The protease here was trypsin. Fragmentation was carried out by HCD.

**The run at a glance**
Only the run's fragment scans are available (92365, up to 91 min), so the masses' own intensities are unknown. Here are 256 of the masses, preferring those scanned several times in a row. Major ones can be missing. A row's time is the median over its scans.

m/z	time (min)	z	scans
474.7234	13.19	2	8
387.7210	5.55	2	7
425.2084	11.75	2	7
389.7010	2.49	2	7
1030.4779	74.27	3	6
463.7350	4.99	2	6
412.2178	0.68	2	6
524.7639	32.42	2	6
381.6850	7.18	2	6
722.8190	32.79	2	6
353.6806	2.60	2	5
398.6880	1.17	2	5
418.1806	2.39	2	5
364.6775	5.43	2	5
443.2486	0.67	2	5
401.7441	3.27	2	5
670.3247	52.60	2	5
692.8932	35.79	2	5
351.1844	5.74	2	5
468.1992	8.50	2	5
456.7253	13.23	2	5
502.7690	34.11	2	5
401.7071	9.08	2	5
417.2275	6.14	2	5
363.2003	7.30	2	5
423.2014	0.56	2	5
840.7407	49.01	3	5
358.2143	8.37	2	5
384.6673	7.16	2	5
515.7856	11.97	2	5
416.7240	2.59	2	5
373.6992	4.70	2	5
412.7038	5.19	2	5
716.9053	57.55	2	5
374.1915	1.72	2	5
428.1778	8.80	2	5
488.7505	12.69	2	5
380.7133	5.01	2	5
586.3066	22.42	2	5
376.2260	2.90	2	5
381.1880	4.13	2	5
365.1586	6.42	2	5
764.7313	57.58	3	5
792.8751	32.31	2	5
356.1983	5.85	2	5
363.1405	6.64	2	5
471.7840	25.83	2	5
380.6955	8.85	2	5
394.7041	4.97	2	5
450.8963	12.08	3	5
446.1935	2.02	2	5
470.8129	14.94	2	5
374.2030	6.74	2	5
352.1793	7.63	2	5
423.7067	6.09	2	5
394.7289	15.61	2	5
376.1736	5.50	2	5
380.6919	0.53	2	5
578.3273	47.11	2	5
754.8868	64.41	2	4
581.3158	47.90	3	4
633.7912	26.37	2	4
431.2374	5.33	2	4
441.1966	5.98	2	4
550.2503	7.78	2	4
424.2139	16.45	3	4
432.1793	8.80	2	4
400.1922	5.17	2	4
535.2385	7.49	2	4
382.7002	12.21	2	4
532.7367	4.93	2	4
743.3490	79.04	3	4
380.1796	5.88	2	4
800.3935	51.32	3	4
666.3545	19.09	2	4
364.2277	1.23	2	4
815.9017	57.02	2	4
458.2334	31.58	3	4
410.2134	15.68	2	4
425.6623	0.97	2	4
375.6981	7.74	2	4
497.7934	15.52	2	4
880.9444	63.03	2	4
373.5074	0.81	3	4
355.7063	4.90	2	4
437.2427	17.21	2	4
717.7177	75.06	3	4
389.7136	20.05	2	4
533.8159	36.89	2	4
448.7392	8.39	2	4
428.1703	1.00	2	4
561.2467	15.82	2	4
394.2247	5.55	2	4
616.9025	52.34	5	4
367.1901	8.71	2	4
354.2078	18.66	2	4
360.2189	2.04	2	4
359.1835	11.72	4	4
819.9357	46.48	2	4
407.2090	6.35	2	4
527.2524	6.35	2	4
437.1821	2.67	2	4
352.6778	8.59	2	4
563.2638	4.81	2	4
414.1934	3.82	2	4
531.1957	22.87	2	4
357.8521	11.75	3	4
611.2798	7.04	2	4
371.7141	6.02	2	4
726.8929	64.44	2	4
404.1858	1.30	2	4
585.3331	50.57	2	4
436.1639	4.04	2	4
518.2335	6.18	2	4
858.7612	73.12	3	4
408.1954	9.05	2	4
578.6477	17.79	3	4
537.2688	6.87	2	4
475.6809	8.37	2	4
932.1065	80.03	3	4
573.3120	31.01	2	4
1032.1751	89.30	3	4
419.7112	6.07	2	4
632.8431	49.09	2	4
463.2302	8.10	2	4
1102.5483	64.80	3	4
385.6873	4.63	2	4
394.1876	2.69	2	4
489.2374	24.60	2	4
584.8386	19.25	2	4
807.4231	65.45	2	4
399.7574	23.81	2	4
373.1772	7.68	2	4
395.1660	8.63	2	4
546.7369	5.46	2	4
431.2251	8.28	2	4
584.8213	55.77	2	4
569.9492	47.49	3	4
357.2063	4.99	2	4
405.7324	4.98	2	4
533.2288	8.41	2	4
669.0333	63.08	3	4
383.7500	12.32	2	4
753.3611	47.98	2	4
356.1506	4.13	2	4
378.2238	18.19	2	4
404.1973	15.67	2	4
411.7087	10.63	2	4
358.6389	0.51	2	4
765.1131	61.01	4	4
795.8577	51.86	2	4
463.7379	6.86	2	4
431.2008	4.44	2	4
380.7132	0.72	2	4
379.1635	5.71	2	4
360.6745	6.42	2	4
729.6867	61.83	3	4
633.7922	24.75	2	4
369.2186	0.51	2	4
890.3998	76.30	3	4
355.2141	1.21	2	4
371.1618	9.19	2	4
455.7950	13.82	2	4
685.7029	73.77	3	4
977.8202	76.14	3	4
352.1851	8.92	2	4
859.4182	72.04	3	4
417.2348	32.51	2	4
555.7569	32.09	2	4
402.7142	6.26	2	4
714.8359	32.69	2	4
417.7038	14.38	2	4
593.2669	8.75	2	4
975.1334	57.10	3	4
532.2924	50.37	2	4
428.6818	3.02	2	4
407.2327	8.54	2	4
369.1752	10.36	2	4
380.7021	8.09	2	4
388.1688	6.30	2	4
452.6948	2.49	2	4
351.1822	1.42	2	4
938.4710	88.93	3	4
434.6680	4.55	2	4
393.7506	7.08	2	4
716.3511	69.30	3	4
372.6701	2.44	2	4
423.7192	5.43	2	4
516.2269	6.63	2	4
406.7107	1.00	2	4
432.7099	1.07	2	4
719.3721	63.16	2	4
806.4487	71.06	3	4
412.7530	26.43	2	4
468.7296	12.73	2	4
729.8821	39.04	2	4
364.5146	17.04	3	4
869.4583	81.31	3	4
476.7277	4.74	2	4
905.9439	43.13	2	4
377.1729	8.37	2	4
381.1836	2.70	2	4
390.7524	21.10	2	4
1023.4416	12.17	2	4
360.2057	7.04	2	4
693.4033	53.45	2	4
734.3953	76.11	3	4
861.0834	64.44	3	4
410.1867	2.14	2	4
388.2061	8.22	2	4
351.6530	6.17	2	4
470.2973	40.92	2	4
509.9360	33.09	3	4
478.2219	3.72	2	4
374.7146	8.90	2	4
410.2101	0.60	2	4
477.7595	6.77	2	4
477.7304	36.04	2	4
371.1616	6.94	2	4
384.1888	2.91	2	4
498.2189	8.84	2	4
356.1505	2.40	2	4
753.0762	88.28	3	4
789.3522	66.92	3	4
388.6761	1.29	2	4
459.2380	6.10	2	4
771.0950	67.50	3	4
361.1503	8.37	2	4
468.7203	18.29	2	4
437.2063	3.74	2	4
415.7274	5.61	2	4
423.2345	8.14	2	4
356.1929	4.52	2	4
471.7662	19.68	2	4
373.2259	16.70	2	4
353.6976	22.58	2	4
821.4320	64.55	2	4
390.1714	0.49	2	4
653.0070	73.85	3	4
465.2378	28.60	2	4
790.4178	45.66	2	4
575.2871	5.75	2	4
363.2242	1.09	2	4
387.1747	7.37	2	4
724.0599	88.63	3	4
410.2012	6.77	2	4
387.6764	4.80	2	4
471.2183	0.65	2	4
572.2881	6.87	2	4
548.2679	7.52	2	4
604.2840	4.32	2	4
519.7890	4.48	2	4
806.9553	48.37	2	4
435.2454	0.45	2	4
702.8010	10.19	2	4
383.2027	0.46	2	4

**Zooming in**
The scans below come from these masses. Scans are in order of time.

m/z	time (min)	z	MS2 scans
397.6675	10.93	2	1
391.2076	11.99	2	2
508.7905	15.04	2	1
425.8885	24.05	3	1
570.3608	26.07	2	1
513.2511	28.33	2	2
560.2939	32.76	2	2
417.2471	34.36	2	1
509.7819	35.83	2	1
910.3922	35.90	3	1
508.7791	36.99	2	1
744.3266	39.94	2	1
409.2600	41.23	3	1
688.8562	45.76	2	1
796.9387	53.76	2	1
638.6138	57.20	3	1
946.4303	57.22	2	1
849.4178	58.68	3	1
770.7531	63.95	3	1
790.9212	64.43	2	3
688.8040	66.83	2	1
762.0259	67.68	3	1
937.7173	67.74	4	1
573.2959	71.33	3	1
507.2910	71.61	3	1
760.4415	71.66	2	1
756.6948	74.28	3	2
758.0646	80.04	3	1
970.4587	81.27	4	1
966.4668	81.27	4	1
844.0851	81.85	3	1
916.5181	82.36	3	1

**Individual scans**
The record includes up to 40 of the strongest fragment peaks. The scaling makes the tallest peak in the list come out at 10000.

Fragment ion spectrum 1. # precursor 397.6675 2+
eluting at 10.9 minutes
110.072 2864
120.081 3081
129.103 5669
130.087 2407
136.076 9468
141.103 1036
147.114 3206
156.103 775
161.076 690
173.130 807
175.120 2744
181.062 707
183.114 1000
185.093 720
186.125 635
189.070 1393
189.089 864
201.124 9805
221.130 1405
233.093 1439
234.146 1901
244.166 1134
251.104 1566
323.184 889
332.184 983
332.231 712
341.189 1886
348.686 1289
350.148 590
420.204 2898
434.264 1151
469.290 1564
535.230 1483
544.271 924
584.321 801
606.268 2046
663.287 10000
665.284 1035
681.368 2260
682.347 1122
What each peak is:
663.29: y6
420.20: y3
175.12: y1
606.27: y5
535.23: y4
189.07: b2
161.08: a2
Proposed peptide: MGADNMR
Est. probability: 0.99
Probable second peptide in the scan: DLYDPDHGKK, charge 3, m/z 396.53; its peaks: y1 147.11, y3 332.23, y4 469.29, y5 584.32, y6 681.37

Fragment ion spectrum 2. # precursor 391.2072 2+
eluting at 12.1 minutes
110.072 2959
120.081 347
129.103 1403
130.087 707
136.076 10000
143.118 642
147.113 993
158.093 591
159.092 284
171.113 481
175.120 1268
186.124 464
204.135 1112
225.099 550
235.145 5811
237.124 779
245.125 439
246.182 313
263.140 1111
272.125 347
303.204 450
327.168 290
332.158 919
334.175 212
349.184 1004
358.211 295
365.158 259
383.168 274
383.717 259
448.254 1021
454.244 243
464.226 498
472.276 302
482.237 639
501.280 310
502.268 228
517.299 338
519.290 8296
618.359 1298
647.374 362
What each peak is:
136.08: immonium Y
129.10: y1-H2O
147.11: y1
237.12: a2
130.09: y1-NH3
272.13: int AEA
517.30: y5
246.18: y2
Proposed peptide: TYAEAVK
Est. probability: 0.95
Probable second peptide in the scan: YVAVSSR, charge 2, m/z 391.21; its peaks: y1 175.12, b2 263.14, b3 334.18, y3 349.18, y4 448.25, y5 519.29, y6 618.36

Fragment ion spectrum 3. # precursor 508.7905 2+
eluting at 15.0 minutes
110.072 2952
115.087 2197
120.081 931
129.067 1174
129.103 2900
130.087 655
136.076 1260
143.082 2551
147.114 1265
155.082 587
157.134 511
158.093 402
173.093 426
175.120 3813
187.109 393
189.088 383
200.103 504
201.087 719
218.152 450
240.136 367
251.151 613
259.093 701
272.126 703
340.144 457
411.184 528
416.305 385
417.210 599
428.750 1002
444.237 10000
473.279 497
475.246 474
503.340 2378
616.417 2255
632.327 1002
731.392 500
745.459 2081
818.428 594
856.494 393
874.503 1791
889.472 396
What each peak is:
175.12: y1
143.08: b2
616.42: y5
115.09: a2
745.46: y6
874.50: y7
428.75: y7-H2O++
272.13: b3
473.28: y8++
158.09: y1-NH3
856.49: y7-H2O
Proposed peptide: AAEEISLKR
Est. probability: 0.99
Probable second peptide in the scan: GAASVEGVEAK, charge 2, m/z 509.26; its peaks: b2 129.07, y1 147.11, b3 200.10, y2 218.15, y6 632.33, y7 731.39, y8 818.43, y9 889.47

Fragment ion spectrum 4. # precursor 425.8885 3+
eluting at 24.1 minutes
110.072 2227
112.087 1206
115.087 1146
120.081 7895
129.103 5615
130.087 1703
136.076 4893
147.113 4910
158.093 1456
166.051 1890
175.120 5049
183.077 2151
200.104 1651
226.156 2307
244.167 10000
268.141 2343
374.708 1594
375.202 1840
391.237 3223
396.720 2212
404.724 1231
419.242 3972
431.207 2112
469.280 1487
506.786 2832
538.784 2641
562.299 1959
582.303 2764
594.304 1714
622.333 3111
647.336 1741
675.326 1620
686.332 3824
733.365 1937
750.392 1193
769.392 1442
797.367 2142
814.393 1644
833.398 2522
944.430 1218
What each peak is:
244.17: y2
120.08: immonium F
129.10: y1-H2O
147.11: y1
391.24: y3
506.79: y9-CH4SO++
538.78: y9++
226.16: y2-H2O
183.08: b2-NH3
594.30: y10-NH3++
130.09: y1-NH3
200.10: b2
112.09: immonium R-NH3
Proposed peptide: AQGRPM(+15.99)IDFPK
Est. probability: 0.90

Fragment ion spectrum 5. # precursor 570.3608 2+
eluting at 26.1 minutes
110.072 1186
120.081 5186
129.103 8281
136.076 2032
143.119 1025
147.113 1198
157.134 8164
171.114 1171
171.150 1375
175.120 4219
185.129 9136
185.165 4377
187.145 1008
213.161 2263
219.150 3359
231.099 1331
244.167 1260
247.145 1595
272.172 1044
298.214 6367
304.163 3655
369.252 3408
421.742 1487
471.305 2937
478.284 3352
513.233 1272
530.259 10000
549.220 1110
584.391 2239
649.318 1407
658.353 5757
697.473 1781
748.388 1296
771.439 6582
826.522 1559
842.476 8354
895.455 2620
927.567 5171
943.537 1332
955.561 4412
What each peak is:
927.57: y8
185.17: a2
175.12: y1
471.31: y4
213.16: b2
584.39: y5
697.47: y6
826.52: y7
Proposed peptide: IVTEILPAKR
Est. probability: 0.99
Probable second peptide in the scan: ALLALKPEER, charge 2, m/z 570.34; its peaks: b2 185.13, b3 298.21, y2 304.16, b4 369.25, y4 530.26, y5 658.35, y6 771.44, y7 842.48, y8 955.56

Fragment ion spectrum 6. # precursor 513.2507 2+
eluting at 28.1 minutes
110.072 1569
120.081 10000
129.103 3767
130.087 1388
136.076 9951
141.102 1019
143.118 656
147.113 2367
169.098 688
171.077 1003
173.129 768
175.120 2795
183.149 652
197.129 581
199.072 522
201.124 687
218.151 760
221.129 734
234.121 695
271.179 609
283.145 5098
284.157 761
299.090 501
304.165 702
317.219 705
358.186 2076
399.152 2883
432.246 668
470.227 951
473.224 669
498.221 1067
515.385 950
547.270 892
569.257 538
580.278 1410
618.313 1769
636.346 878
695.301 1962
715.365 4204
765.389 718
What each peak is:
120.08: immonium F
136.08: immonium Y
283.15: a2
715.37: y7
129.10: y1-H2O
399.15: int PADD
147.11: y1
358.19: y7++
618.31: y6
130.09: y1-NH3
498.22: int PADDV
141.10: int PA-CO
547.27: y5
218.15: y2
317.22: y3
169.10: int PA
201.12: y2-NH3
432.25: y4
569.26: int PADDVA
Proposed peptide: FYPADDVAK
Est. probability: 0.99

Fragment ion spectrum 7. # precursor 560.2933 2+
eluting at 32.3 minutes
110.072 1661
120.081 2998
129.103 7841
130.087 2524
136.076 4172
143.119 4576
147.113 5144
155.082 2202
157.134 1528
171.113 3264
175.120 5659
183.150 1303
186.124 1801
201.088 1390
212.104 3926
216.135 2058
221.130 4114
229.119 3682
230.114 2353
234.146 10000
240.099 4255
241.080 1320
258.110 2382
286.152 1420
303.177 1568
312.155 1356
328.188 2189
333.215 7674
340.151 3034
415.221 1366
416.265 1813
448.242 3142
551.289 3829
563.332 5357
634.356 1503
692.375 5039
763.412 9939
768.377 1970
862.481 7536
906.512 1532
What each peak is:
763.41: y6
862.48: y7
175.12: y1
563.33: y4
692.38: y5
143.12: int VA-CO
240.10: b2-H2O
551.29: precursor-H2O++
229.12: int EV
171.11: int VA
340.15: b3-NH3
120.08: immonium F
258.11: b2
230.11: a2
416.27: y3
303.18: y2
286.15: y2-NH3
201.09: int AE
241.08: b2-NH3
Proposed peptide: QEVAEFIQR
Est. probability: 0.99

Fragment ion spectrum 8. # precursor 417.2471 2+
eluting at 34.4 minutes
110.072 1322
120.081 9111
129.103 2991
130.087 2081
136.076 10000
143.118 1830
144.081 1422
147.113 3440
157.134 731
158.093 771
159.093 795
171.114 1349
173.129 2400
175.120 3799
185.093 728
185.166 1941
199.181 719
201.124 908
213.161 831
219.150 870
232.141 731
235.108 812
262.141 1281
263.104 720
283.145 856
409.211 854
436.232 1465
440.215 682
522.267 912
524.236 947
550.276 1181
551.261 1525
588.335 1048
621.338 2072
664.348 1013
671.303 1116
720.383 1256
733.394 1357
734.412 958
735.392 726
What each peak is:
120.08: immonium F
175.12: y1
621.34: y5
185.17: a2
522.27: y4
213.16: b2
158.09: y1-NH3
Proposed peptide: VLVEAFR
Est. probability: 0.40
Also possible: VLAFDLR [0.35]; VLELFGR [0.05]

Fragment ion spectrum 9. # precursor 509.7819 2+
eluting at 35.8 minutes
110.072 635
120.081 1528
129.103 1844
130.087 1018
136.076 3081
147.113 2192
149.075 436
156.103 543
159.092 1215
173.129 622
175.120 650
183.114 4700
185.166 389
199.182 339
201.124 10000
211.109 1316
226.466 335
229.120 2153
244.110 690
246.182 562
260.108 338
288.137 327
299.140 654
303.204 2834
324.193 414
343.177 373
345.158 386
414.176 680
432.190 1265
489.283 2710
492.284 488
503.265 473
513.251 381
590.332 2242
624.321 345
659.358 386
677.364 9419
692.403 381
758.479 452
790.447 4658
What each peak is:
201.12: a2
677.36: y6
790.45: y7
303.20: y3
489.28: y4
590.33: y5
147.11: y1
229.12: b2
129.10: y1-H2O
211.11: b2-H2O
432.19: int STWG
159.09: immonium W
130.09: y1-NH3
244.11: int WG
246.18: y2
324.19: b3-H2O
659.36: y6-H2O
345.16: int TWG
343.18: int WGV
288.14: int TW
Proposed peptide: EVISTWGVK
Est. probability: 0.99

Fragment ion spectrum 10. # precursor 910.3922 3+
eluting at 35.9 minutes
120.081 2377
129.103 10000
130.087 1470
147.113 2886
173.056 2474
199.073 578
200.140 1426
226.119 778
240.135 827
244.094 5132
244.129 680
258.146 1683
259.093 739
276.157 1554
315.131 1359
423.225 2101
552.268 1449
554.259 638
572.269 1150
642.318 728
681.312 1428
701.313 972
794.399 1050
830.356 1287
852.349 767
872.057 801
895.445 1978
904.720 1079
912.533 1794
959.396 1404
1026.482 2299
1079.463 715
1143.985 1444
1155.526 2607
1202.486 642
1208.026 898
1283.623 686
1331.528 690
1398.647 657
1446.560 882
What each peak is:
129.10: y1-H2O
244.09: b3
147.11: y1
1155.53: y9
173.06: b2
120.08: immonium F
1026.48: y8
423.23: y3
895.45: y7
258.15: y2-H2O
276.16: y2
130.09: y1-NH3
552.27: y4
1143.99: y18++
681.31: y5
200.14: int AK
959.40: b9
315.13: b4
830.36: b8
572.27: b6
904.72: precursor-NH3+++
794.40: y6
701.31: b7
1208.03: y19++
1446.56: b13
872.06: y22+++
852.35: b15++
259.09: int EE
642.32: y10++
1079.46: y17++
1331.53: b12
1283.62: y10
244.13: int DK
1398.65: y11
1202.49: b11
554.26: b6-H2O
Proposed peptide: DGAAKEEEENEEDKEMTLEEFEK
Est. probability: 0.99

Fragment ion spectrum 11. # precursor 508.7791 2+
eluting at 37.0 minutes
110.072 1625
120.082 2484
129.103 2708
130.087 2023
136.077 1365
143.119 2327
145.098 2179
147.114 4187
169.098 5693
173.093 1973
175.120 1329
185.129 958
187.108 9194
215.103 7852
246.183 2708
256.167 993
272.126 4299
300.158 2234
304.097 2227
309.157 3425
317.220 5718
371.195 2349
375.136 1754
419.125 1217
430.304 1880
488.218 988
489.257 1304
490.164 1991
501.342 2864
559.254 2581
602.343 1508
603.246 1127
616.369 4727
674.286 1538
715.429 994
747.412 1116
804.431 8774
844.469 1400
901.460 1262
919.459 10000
What each peak is:
145.10: a2
173.09: b2
602.34: y5
844.47: y7
175.12: y1
489.26: y4
715.43: y6
Proposed peptide: TAEIIWGAR
Est. probability: 0.90
Probable second peptide in the scan: VDGMDALAVK, charge 2, m/z 509.77; its peaks: y1 147.11, b2 215.10, y2 246.18, b3 272.13, y3 317.22, y4 430.30, y5 501.34, y6 616.37, y7 747.41, y8 804.43, y9 919.46

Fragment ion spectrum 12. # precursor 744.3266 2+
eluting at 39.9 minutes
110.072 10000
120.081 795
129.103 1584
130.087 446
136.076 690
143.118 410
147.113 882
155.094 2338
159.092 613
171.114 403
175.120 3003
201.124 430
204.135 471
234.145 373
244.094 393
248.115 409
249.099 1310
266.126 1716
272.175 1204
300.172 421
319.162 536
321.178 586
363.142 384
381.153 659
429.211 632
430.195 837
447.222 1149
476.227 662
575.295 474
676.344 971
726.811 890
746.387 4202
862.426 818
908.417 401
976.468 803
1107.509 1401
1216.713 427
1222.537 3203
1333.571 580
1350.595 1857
What each peak is:
110.07: immonium H
1222.54: y9
175.12: y1
1350.60: y10
266.13: b2
1107.51: y8
249.10: b2-NH3
676.34: y5
862.43: y6
976.47: y7
476.23: y3
381.15: b3
159.09: immonium W
1333.57: y10-NH3
575.30: y4
201.12: int TV
248.12: b2-H2O
244.09: int QD
363.14: b3-H2O
Proposed peptide: HQDMNWTVWDR
Est. probability: 0.99

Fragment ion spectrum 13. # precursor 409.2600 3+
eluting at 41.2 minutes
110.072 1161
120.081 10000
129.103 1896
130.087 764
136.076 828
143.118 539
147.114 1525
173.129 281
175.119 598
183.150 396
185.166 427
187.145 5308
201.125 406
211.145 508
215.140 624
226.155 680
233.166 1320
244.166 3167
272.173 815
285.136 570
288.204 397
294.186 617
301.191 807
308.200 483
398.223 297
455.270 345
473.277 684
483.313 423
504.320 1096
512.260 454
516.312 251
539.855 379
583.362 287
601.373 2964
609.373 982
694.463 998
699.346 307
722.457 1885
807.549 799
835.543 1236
What each peak is:
120.08: immonium F
244.17: y2
129.10: y1-H2O
147.11: y1
233.17: a2
130.09: y1-NH3
226.16: y2-H2O
483.31: y8++
539.86: y9++
Proposed peptide: FLERPLLLPK
Est. probability: 0.90

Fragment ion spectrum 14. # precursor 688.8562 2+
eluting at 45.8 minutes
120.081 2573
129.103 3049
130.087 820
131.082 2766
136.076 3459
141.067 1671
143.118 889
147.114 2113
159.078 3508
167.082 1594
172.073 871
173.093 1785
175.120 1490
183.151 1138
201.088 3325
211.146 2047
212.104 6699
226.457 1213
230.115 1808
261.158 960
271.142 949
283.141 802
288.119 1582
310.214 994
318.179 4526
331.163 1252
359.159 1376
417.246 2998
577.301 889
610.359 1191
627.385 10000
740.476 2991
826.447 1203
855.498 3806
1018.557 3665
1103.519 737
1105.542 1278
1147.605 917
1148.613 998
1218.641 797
What each peak is:
627.39: y6
212.10: b3-H2O
318.18: y3
855.50: y8
1018.56: y9
159.08: b2
136.08: immonium Y
201.09: int AE
129.10: y1-H2O
417.25: y4
740.48: y7
131.08: a2
147.11: y1
211.15: int LP
230.12: b3
173.09: int AE-CO
141.07: b2-H2O
288.12: int SAE
359.16: b4
331.16: a4
610.36: y6-NH3
183.15: int LP-CO
1148.61: y10 M+1
310.21: int PLV
261.16: y2
271.14: int VGN
1147.61: y10
172.07: int GN
130.09: y1-NH3
1218.64: y11
Proposed peptide: ASAEYDLPLVGNK
Est. probability: 0.99

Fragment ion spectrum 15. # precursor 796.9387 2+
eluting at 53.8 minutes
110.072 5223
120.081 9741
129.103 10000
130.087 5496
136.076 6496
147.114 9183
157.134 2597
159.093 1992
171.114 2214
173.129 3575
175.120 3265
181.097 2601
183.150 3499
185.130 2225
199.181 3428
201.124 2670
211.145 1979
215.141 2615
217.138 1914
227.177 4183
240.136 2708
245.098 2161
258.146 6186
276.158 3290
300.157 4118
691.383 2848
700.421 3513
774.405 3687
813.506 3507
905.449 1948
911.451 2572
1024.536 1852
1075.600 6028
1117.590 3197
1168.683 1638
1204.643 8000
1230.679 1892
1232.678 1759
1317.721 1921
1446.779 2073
What each peak is:
129.10: y1-H2O
120.08: immonium F
147.11: y1
1204.64: b10
136.08: immonium Y
258.15: y2-H2O
1075.60: b9
130.09: y1-NH3
227.18: int IL
700.42: b6
813.51: b7
199.18: int IL-CO
276.16: y2
171.11: int AV
1446.78: b12
1317.72: b11
Proposed peptide: RPYAVILFDEIEK
Est. probability: 0.99

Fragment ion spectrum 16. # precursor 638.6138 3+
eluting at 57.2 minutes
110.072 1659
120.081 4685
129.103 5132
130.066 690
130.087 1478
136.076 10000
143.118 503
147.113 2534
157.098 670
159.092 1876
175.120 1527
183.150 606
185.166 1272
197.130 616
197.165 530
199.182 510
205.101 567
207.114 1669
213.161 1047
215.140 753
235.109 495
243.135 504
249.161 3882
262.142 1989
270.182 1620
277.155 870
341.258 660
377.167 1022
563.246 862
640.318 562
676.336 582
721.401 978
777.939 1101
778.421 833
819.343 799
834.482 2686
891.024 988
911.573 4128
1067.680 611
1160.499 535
What each peak is:
136.08: immonium Y
129.10: y1-H2O
120.08: immonium F
249.16: a2
147.11: y1
262.14: y2
159.09: immonium W
207.11: int SF-CO
130.09: y1-NH3
377.17: y3
277.16: b2
563.25: y4
819.34: y13++
676.34: y5
235.11: int SF
Proposed peptide: IYSFNEGNYQLWDDK plus a sodium ion in place of a proton (+21.982 Da), site not determined
Est. probability: 0.40

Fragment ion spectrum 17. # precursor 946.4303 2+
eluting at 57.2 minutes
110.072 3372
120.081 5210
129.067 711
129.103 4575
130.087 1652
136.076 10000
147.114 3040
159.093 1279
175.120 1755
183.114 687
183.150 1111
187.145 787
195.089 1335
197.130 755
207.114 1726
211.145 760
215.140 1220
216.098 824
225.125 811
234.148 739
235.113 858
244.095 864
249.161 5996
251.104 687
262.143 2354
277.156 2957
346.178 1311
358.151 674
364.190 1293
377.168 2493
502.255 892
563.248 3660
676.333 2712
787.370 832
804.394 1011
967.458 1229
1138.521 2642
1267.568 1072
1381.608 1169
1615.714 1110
What each peak is:
136.08: immonium Y
249.16: a2
120.08: immonium F
129.10: y1-H2O
563.25: y4
147.11: y1
277.16: b2
676.33: y5
1138.52: y9
377.17: y3
262.14: y2
130.09: y1-NH3
346.18: b3-H2O
364.19: b3
159.09: immonium W
967.46: y7
1381.61: y11
1615.71: y13
1267.57: y10
804.39: y6
244.10: int NE
787.37: y6-NH3
216.10: int NE-CO
251.10: int YS
Proposed peptide: IYSFNEGNYQLWDDK
Est. probability: 0.99

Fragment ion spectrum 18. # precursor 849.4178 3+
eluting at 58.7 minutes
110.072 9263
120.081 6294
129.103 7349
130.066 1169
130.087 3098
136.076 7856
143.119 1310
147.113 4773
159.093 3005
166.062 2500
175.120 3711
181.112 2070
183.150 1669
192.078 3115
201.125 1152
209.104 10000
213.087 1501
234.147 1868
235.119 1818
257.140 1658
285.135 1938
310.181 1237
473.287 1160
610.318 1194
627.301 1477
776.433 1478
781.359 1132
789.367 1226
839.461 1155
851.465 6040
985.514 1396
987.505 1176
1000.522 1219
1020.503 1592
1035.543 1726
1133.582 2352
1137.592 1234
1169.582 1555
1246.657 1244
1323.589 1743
What each peak is:
209.10: b2
110.07: immonium H
129.10: y1-H2O
120.08: immonium F
147.11: y1
130.09: y1-NH3
1133.58: y10
234.15: y2
235.12: int HP
1020.50: y9
1169.58: y20++
213.09: int PD
776.43: y7
1246.66: y11
781.36: b7
Proposed peptide: AHPDVFNMM(+15.99)LQILEDGRLTDSK
Est. probability: 0.50
Also possible: AHPDVFNM(+15.99)MLQILEDGRLTDSK [0.35]

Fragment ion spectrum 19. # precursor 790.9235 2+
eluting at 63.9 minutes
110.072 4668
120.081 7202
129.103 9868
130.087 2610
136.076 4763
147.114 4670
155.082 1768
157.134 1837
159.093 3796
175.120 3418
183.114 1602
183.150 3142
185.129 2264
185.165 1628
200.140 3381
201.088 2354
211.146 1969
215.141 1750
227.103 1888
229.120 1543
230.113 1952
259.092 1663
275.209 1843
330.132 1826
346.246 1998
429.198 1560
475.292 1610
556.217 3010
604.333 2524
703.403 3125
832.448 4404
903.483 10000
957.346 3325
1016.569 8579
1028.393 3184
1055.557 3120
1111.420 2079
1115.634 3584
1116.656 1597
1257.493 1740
What each peak is: none made
Proposed peptide: not identified

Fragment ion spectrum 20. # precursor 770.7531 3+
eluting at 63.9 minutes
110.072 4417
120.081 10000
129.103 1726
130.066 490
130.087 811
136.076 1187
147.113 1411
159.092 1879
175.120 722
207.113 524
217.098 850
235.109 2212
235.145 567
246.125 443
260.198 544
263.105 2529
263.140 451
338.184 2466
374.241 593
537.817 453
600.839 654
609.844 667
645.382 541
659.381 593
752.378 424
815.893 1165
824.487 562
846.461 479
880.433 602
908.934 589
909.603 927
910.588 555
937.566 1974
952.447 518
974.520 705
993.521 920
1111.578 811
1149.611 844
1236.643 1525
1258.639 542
What each peak is:
110.07: immonium H
338.18: y2
937.57: b8
159.09: immonium W
1236.64: y10
136.08: immonium Y
993.52: y7
1149.61: y9
175.12: y1
609.84: b11++
600.84: b11-H2O++
880.43: y6
659.38: b12++
824.49: b7
537.82: b9++
752.38: y5
Proposed peptide: RPWILASLHSGVIQLWDYR
Est. probability: 0.99
Probable second peptide in the scan: FDFSWGDAEFHQETLENLK, charge 3, m/z 771.69; its peaks: y1 147.11, y2 260.20, b2 263.11, y3 374.24, y7 846.46, y8 974.52, y9 1111.58

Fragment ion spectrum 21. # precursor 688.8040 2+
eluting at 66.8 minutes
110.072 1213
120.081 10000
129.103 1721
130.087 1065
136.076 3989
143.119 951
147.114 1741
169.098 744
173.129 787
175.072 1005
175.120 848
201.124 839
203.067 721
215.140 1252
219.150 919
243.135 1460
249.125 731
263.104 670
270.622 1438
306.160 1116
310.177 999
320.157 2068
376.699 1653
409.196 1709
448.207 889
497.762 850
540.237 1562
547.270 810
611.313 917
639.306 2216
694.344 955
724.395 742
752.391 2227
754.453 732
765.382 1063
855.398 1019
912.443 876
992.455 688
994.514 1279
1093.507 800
What each peak is:
120.08: immonium F
147.11: y1
129.10: y1-H2O
130.09: y1-NH3
765.38: y7
175.07: a2
694.34: y6
448.21: y4
912.44: y8
547.27: y5
203.07: b2
Proposed peptide: DSFDFAFVDADK
Est. probability: 0.99
Probable second peptide in the scan: RDHMVLLEFVTAAGITHGMDELYK, charge 4, m/z 687.35; its peaks: y2 310.18, b3 409.20, b4 540.24, b5 639.31, b6 752.39, y7 855.40, y8 992.46, b8 994.51, y9 1093.51

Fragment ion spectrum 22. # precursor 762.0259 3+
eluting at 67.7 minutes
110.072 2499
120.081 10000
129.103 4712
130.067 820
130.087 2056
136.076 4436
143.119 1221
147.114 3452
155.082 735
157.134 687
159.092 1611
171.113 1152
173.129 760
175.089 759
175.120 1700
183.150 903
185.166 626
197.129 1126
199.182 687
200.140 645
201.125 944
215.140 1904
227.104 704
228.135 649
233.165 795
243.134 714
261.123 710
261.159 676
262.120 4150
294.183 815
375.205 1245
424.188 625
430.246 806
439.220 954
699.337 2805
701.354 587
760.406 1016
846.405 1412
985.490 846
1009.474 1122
What each peak is:
120.08: immonium F
129.10: y1-H2O
136.08: immonium Y
262.12: b2
147.11: y1
699.34: y5
130.09: y1-NH3
846.41: y6
375.21: b3
1009.47: y7
439.22: y3
130.07: y2-NH3++
155.08: int PG
261.12: int PY
228.14: int NI
200.14: int NI-CO
424.19: int PYY
Proposed peptide: FNIVSPGADM(+15.99)NLYFPYYEK
Est. probability: 0.90

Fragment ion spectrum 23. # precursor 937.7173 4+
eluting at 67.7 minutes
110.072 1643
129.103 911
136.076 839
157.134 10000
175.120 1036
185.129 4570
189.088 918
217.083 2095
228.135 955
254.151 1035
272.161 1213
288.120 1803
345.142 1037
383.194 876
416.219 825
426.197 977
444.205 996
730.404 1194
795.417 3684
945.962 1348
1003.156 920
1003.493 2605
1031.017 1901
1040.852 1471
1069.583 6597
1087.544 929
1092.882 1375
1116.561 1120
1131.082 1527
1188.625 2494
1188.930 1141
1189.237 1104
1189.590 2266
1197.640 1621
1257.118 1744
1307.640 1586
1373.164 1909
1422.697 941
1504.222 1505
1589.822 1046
What each peak is:
157.13: a2
1069.58: y9
185.13: b2
795.42: y14++
1003.49: y27+++ M+1
217.08: int SE
1373.16: y25++
1031.02: y19++
288.12: int SEA
1257.12: y23++
110.07: immonium H
1197.64: y10
1307.64: y24++
1131.08: y21++
1504.22: y27++
1040.85: y28+++
1092.88: y30+++
945.96: y17++
272.16: b3
730.40: y6
1116.56: y31+++
1589.82: y14
345.14: int SEAG
175.12: y1
254.15: b3-H2O
228.14: int AGV
1422.70: y26++
1003.16: y27+++
189.09: int SE-CO
383.19: b4-H2O
136.08: immonium Y
Proposed peptide: ALSEAGVIYVMTHDSIGLGEDGPTHQPIEHLASFR
Est. probability: 0.99

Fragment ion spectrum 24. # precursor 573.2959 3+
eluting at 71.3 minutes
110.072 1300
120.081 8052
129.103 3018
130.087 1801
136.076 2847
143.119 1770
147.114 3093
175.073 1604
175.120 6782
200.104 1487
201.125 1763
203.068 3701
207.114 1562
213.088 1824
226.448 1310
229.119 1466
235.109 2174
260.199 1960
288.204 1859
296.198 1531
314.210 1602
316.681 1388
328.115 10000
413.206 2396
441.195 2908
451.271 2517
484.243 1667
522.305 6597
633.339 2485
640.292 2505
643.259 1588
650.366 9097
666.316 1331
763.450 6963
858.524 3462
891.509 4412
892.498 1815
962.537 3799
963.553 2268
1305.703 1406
What each peak is:
328.12: int PDD
650.37: y5
763.45: y6
175.12: y1
522.31: y4
891.51: y7
203.07: b2
136.08: immonium Y
451.27: y3
640.29: int PDDLAQ
633.34: y5-NH3
413.21: b4
235.11: int AY
288.20: y2
213.09: int PD
201.13: int DI-CO
175.07: a2
643.26: b6
207.11: int AY-CO
200.10: int AQ
229.12: int DI
Proposed peptide: SDIPDDLAQIQAYIR
Est. probability: 0.99

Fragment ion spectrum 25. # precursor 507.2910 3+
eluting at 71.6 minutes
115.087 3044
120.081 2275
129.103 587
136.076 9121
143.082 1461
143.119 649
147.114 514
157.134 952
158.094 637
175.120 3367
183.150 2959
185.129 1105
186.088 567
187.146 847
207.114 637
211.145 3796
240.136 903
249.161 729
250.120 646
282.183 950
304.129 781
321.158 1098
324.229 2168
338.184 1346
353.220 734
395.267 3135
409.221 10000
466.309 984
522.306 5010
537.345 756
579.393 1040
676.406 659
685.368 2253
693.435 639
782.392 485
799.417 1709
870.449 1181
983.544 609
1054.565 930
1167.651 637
What each peak is:
409.22: y3
136.08: immonium Y
522.31: y4
211.15: int PL
175.12: y1
395.27: int APLI
115.09: a2
183.15: int PL-CO
685.37: y5
324.23: int PLI
799.42: y6
143.08: b2
338.18: y2
870.45: y7
185.13: int IA
321.16: y2-NH3
579.39: int PLIALA
466.31: b5
157.13: int IA-CO
282.18: int APL
1054.57: y9
240.14: b3
537.35: b6
353.22: b4
158.09: y1-NH3
1167.65: y10
983.54: y8
186.09: int AN
782.39: y6-NH3
Proposed peptide: AAPLIALANYIAYR
Est. probability: 0.99

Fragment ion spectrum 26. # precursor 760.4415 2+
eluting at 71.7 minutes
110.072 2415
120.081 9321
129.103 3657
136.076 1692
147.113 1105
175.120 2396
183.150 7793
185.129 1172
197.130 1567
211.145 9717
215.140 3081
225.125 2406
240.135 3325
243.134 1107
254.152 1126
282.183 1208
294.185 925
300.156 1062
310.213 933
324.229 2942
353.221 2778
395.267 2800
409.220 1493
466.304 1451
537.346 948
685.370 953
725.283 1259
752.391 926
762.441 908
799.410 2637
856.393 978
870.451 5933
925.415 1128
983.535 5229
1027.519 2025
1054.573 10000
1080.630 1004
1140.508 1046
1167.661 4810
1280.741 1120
The same neutral mass as scan 25, in a different charge state and at about the same time. Recurring here: that scan's y1, y3, y5, y6, y7, y8, y9 and y10.
What each peak is:
1054.57: y9
211.15: int PL
183.15: int PL-CO
870.45: y7
983.54: y8
1167.66: y10
240.14: b3
324.23: int PLI
395.27: int APLI
353.22: b4
799.41: y6
175.12: y1
136.08: immonium Y
409.22: y3
466.30: b5
282.18: int APL
185.13: int IA
1280.74: y11
685.37: y5
537.35: b6
Proposed peptide: AAPLIALANYIAYR
Est. probability: 0.90

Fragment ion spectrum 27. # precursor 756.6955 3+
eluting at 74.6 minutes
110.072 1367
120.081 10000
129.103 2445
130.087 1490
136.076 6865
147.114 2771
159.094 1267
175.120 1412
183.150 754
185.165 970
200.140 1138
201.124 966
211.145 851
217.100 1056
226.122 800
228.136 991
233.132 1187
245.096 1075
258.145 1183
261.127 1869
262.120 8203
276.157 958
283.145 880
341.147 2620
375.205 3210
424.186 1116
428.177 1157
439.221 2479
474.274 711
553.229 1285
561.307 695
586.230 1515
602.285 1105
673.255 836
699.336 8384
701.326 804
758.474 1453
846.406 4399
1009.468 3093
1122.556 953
Relative to scan 22, the neutral mass is about 15.99 Da lighter. Shared peaks include that scan's b2, b3, y1, y3, y5, y6 and y7.
What each peak is:
120.08: immonium F
699.34: y5
262.12: b2
136.08: immonium Y
846.41: y6
375.21: b3
1009.47: y7
147.11: y1
341.15: int PGAD
439.22: y3
129.10: y1-H2O
261.13: int PY
586.23: int PGADMN
130.09: y1-NH3
553.23: int PYYE
233.13: int PY-CO
258.15: y2-H2O
200.14: int NI-CO
424.19: int PYY
602.29: y4
245.10: b2-NH3
228.14: int NI
276.16: y2
1122.56: y8
226.12: int PGA
474.27: b4
561.31: b5
Proposed peptide: FNIVSPGADMNLYFPYYEK
Est. probability: 0.99

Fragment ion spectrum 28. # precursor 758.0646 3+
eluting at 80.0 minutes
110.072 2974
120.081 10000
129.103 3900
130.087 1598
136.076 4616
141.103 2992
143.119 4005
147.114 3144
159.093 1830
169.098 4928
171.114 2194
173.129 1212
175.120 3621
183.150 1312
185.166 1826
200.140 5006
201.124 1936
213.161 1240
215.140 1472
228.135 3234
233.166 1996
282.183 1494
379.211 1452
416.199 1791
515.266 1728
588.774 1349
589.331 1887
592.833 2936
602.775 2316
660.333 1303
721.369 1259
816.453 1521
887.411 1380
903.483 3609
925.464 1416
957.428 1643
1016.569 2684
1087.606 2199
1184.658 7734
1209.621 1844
What each peak is:
1184.66: y11
200.14: a2
129.10: y1-H2O
903.48: y8
228.14: b2
147.11: y1
592.83: y11++
1016.57: y9
1087.61: y10
416.20: b4
515.27: b5
957.43: b10-H2O
130.09: y1-NH3
816.45: y7
282.18: int IPA
Proposed peptide: NLMGVMQGGSIPALSNLEEALK
Est. probability: 0.90

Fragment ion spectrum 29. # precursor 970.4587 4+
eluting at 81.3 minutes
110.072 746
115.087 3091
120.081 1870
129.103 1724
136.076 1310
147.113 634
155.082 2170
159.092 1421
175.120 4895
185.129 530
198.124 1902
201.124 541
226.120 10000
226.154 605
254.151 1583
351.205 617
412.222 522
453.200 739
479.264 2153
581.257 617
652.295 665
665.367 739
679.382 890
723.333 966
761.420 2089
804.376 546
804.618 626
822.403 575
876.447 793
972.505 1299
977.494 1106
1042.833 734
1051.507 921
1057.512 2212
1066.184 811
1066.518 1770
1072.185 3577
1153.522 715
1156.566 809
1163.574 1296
What each peak is:
175.12: y1
479.26: int PQPGV
761.42: y7
254.15: int PGV
159.09: immonium W
1163.57: y10
977.49: y9
876.45: y8
665.37: b7
453.20: int PPEE
351.21: int PGVP
581.26: int PPEEAG
412.22: b4
Proposed peptide: VSPQPGVPPEEAGAAVAAESSTGTWTTVWTDGLTSLDR with a potassium ion in place of a proton (+37.956 Da) (unlocalised)
Est. probability: 0.40

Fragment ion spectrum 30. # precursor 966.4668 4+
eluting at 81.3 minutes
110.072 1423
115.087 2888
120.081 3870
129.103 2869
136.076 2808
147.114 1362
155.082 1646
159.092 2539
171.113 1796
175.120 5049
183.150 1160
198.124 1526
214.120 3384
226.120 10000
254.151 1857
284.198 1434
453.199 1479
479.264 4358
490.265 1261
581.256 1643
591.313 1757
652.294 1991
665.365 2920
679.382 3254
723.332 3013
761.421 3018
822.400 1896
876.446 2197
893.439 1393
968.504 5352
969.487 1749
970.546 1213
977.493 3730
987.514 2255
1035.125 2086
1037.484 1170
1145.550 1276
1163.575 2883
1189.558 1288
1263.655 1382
What each peak is:
175.12: y1
479.26: int PQPGV
977.49: y9
761.42: y7
665.37: b7
1163.58: y10
159.09: immonium W
876.45: y8
254.15: int PGV
591.31: y5
581.26: int PPEEAG
453.20: int PPEE
490.27: y4
Proposed peptide: VSPQPGVPPEEAGAAVAAESSTGTWTTVWTDGLTSLDR with a sodium ion in place of a proton (+21.982 Da) (unlocalised)
Est. probability: 0.40

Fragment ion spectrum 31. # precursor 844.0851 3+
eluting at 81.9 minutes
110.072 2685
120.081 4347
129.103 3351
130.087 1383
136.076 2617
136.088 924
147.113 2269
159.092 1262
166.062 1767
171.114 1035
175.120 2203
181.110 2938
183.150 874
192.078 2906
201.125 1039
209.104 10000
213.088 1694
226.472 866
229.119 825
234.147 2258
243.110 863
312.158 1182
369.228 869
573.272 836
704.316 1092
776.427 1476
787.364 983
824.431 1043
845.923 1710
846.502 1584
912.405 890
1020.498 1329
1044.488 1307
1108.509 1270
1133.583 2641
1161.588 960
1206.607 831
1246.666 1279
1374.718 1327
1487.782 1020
What each peak is:
209.10: b2
120.08: immonium F
129.10: y1-H2O
181.11: a2
110.07: immonium H
1133.58: y10
147.11: y1
234.15: y2
213.09: int PD
776.43: y7
130.09: y1-NH3
1020.50: y9
1374.72: y12
1246.67: y11
312.16: int PDV
1161.59: y20++
912.41: b8
573.27: int PDVFN
Proposed peptide: AHPDVFNMMLQILEDGRLTDSK
Est. probability: 0.90

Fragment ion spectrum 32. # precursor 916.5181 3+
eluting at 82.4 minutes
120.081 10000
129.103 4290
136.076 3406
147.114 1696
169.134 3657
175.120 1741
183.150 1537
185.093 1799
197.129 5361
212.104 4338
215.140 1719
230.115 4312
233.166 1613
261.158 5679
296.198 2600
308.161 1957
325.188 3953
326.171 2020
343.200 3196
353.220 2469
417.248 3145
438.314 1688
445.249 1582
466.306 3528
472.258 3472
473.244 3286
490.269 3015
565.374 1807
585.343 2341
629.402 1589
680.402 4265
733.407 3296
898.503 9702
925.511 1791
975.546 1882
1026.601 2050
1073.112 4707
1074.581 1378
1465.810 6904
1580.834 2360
What each peak is:
120.08: immonium F
898.50: y9
1465.81: y14
261.16: y2
197.13: int PV
1073.11: y21++
212.10: b2-H2O
230.12: b2
129.10: y1-H2O
325.19: b3-H2O
169.13: int PV-CO
466.31: int PVVGL
472.26: b4-H2O
733.41: y14++
473.24: b4-NH3
343.20: b3
417.25: y4
490.27: b4
296.20: int PVV
353.22: int PVVG
1580.83: y15
585.34: b5-H2O
1026.60: y10
326.17: b3-NH3
565.37: int PVVGLV
925.51: y18++
215.14: int TI
147.11: y1
629.40: y6
Proposed peptide: QTIFLPVVGLVDPDNLKPGDLVGVNK
Est. probability: 0.90

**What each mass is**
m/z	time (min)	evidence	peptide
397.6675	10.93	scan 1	MGADNMR
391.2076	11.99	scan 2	TYAEAVK
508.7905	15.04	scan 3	AAEEISLKR
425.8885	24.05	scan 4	AQGRPM(+15.99)IDFPK
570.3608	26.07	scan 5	IVTEILPAKR
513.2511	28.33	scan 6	FYPADDVAK
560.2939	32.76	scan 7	QEVAEFIQR
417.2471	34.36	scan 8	VLVEAFR (only a guess)
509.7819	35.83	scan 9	EVISTWGVK
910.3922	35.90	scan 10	DGAAKEEEENEEDKEMTLEEFEK
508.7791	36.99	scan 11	TAEIIWGAR
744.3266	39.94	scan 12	HQDMNWTVWDR
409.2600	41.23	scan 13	FLERPLLLPK
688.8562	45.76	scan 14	ASAEYDLPLVGNK
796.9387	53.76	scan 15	RPYAVILFDEIEK
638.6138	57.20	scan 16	IYSFNEGNYQLWDDK plus a sodium ion in place of a proton (+21.982 Da), site not determined (only a guess)
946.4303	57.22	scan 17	IYSFNEGNYQLWDDK
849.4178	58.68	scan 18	AHPDVFNMM(+15.99)LQILEDGRLTDSK (site uncertain)
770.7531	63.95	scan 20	RPWILASLHSGVIQLWDYR
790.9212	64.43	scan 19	unknown
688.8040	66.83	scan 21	DSFDFAFVDADK
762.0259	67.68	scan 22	FNIVSPGADM(+15.99)NLYFPYYEK
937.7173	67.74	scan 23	ALSEAGVIYVMTHDSIGLGEDGPTHQPIEHLASFR
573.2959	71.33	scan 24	SDIPDDLAQIQAYIR
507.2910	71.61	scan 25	AAPLIALANYIAYR
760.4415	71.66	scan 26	AAPLIALANYIAYR
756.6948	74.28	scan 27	FNIVSPGADMNLYFPYYEK
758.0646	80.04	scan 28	NLMGVMQGGSIPALSNLEEALK
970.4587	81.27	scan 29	VSPQPGVPPEEAGAAVAAESSTGTWTTVWTDGLTSLDR + a potassium ion in place of a proton (+37.956 Da) (site open) (only a guess)
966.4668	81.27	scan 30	VSPQPGVPPEEAGAAVAAESSTGTWTTVWTDGLTSLDR with a sodium ion in place of a proton (+21.982 Da); the site is not settled (only a guess)
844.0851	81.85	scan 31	AHPDVFNMMLQILEDGRLTDSK
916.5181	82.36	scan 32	QTIFLPVVGLVDPDNLKPGDLVGVNK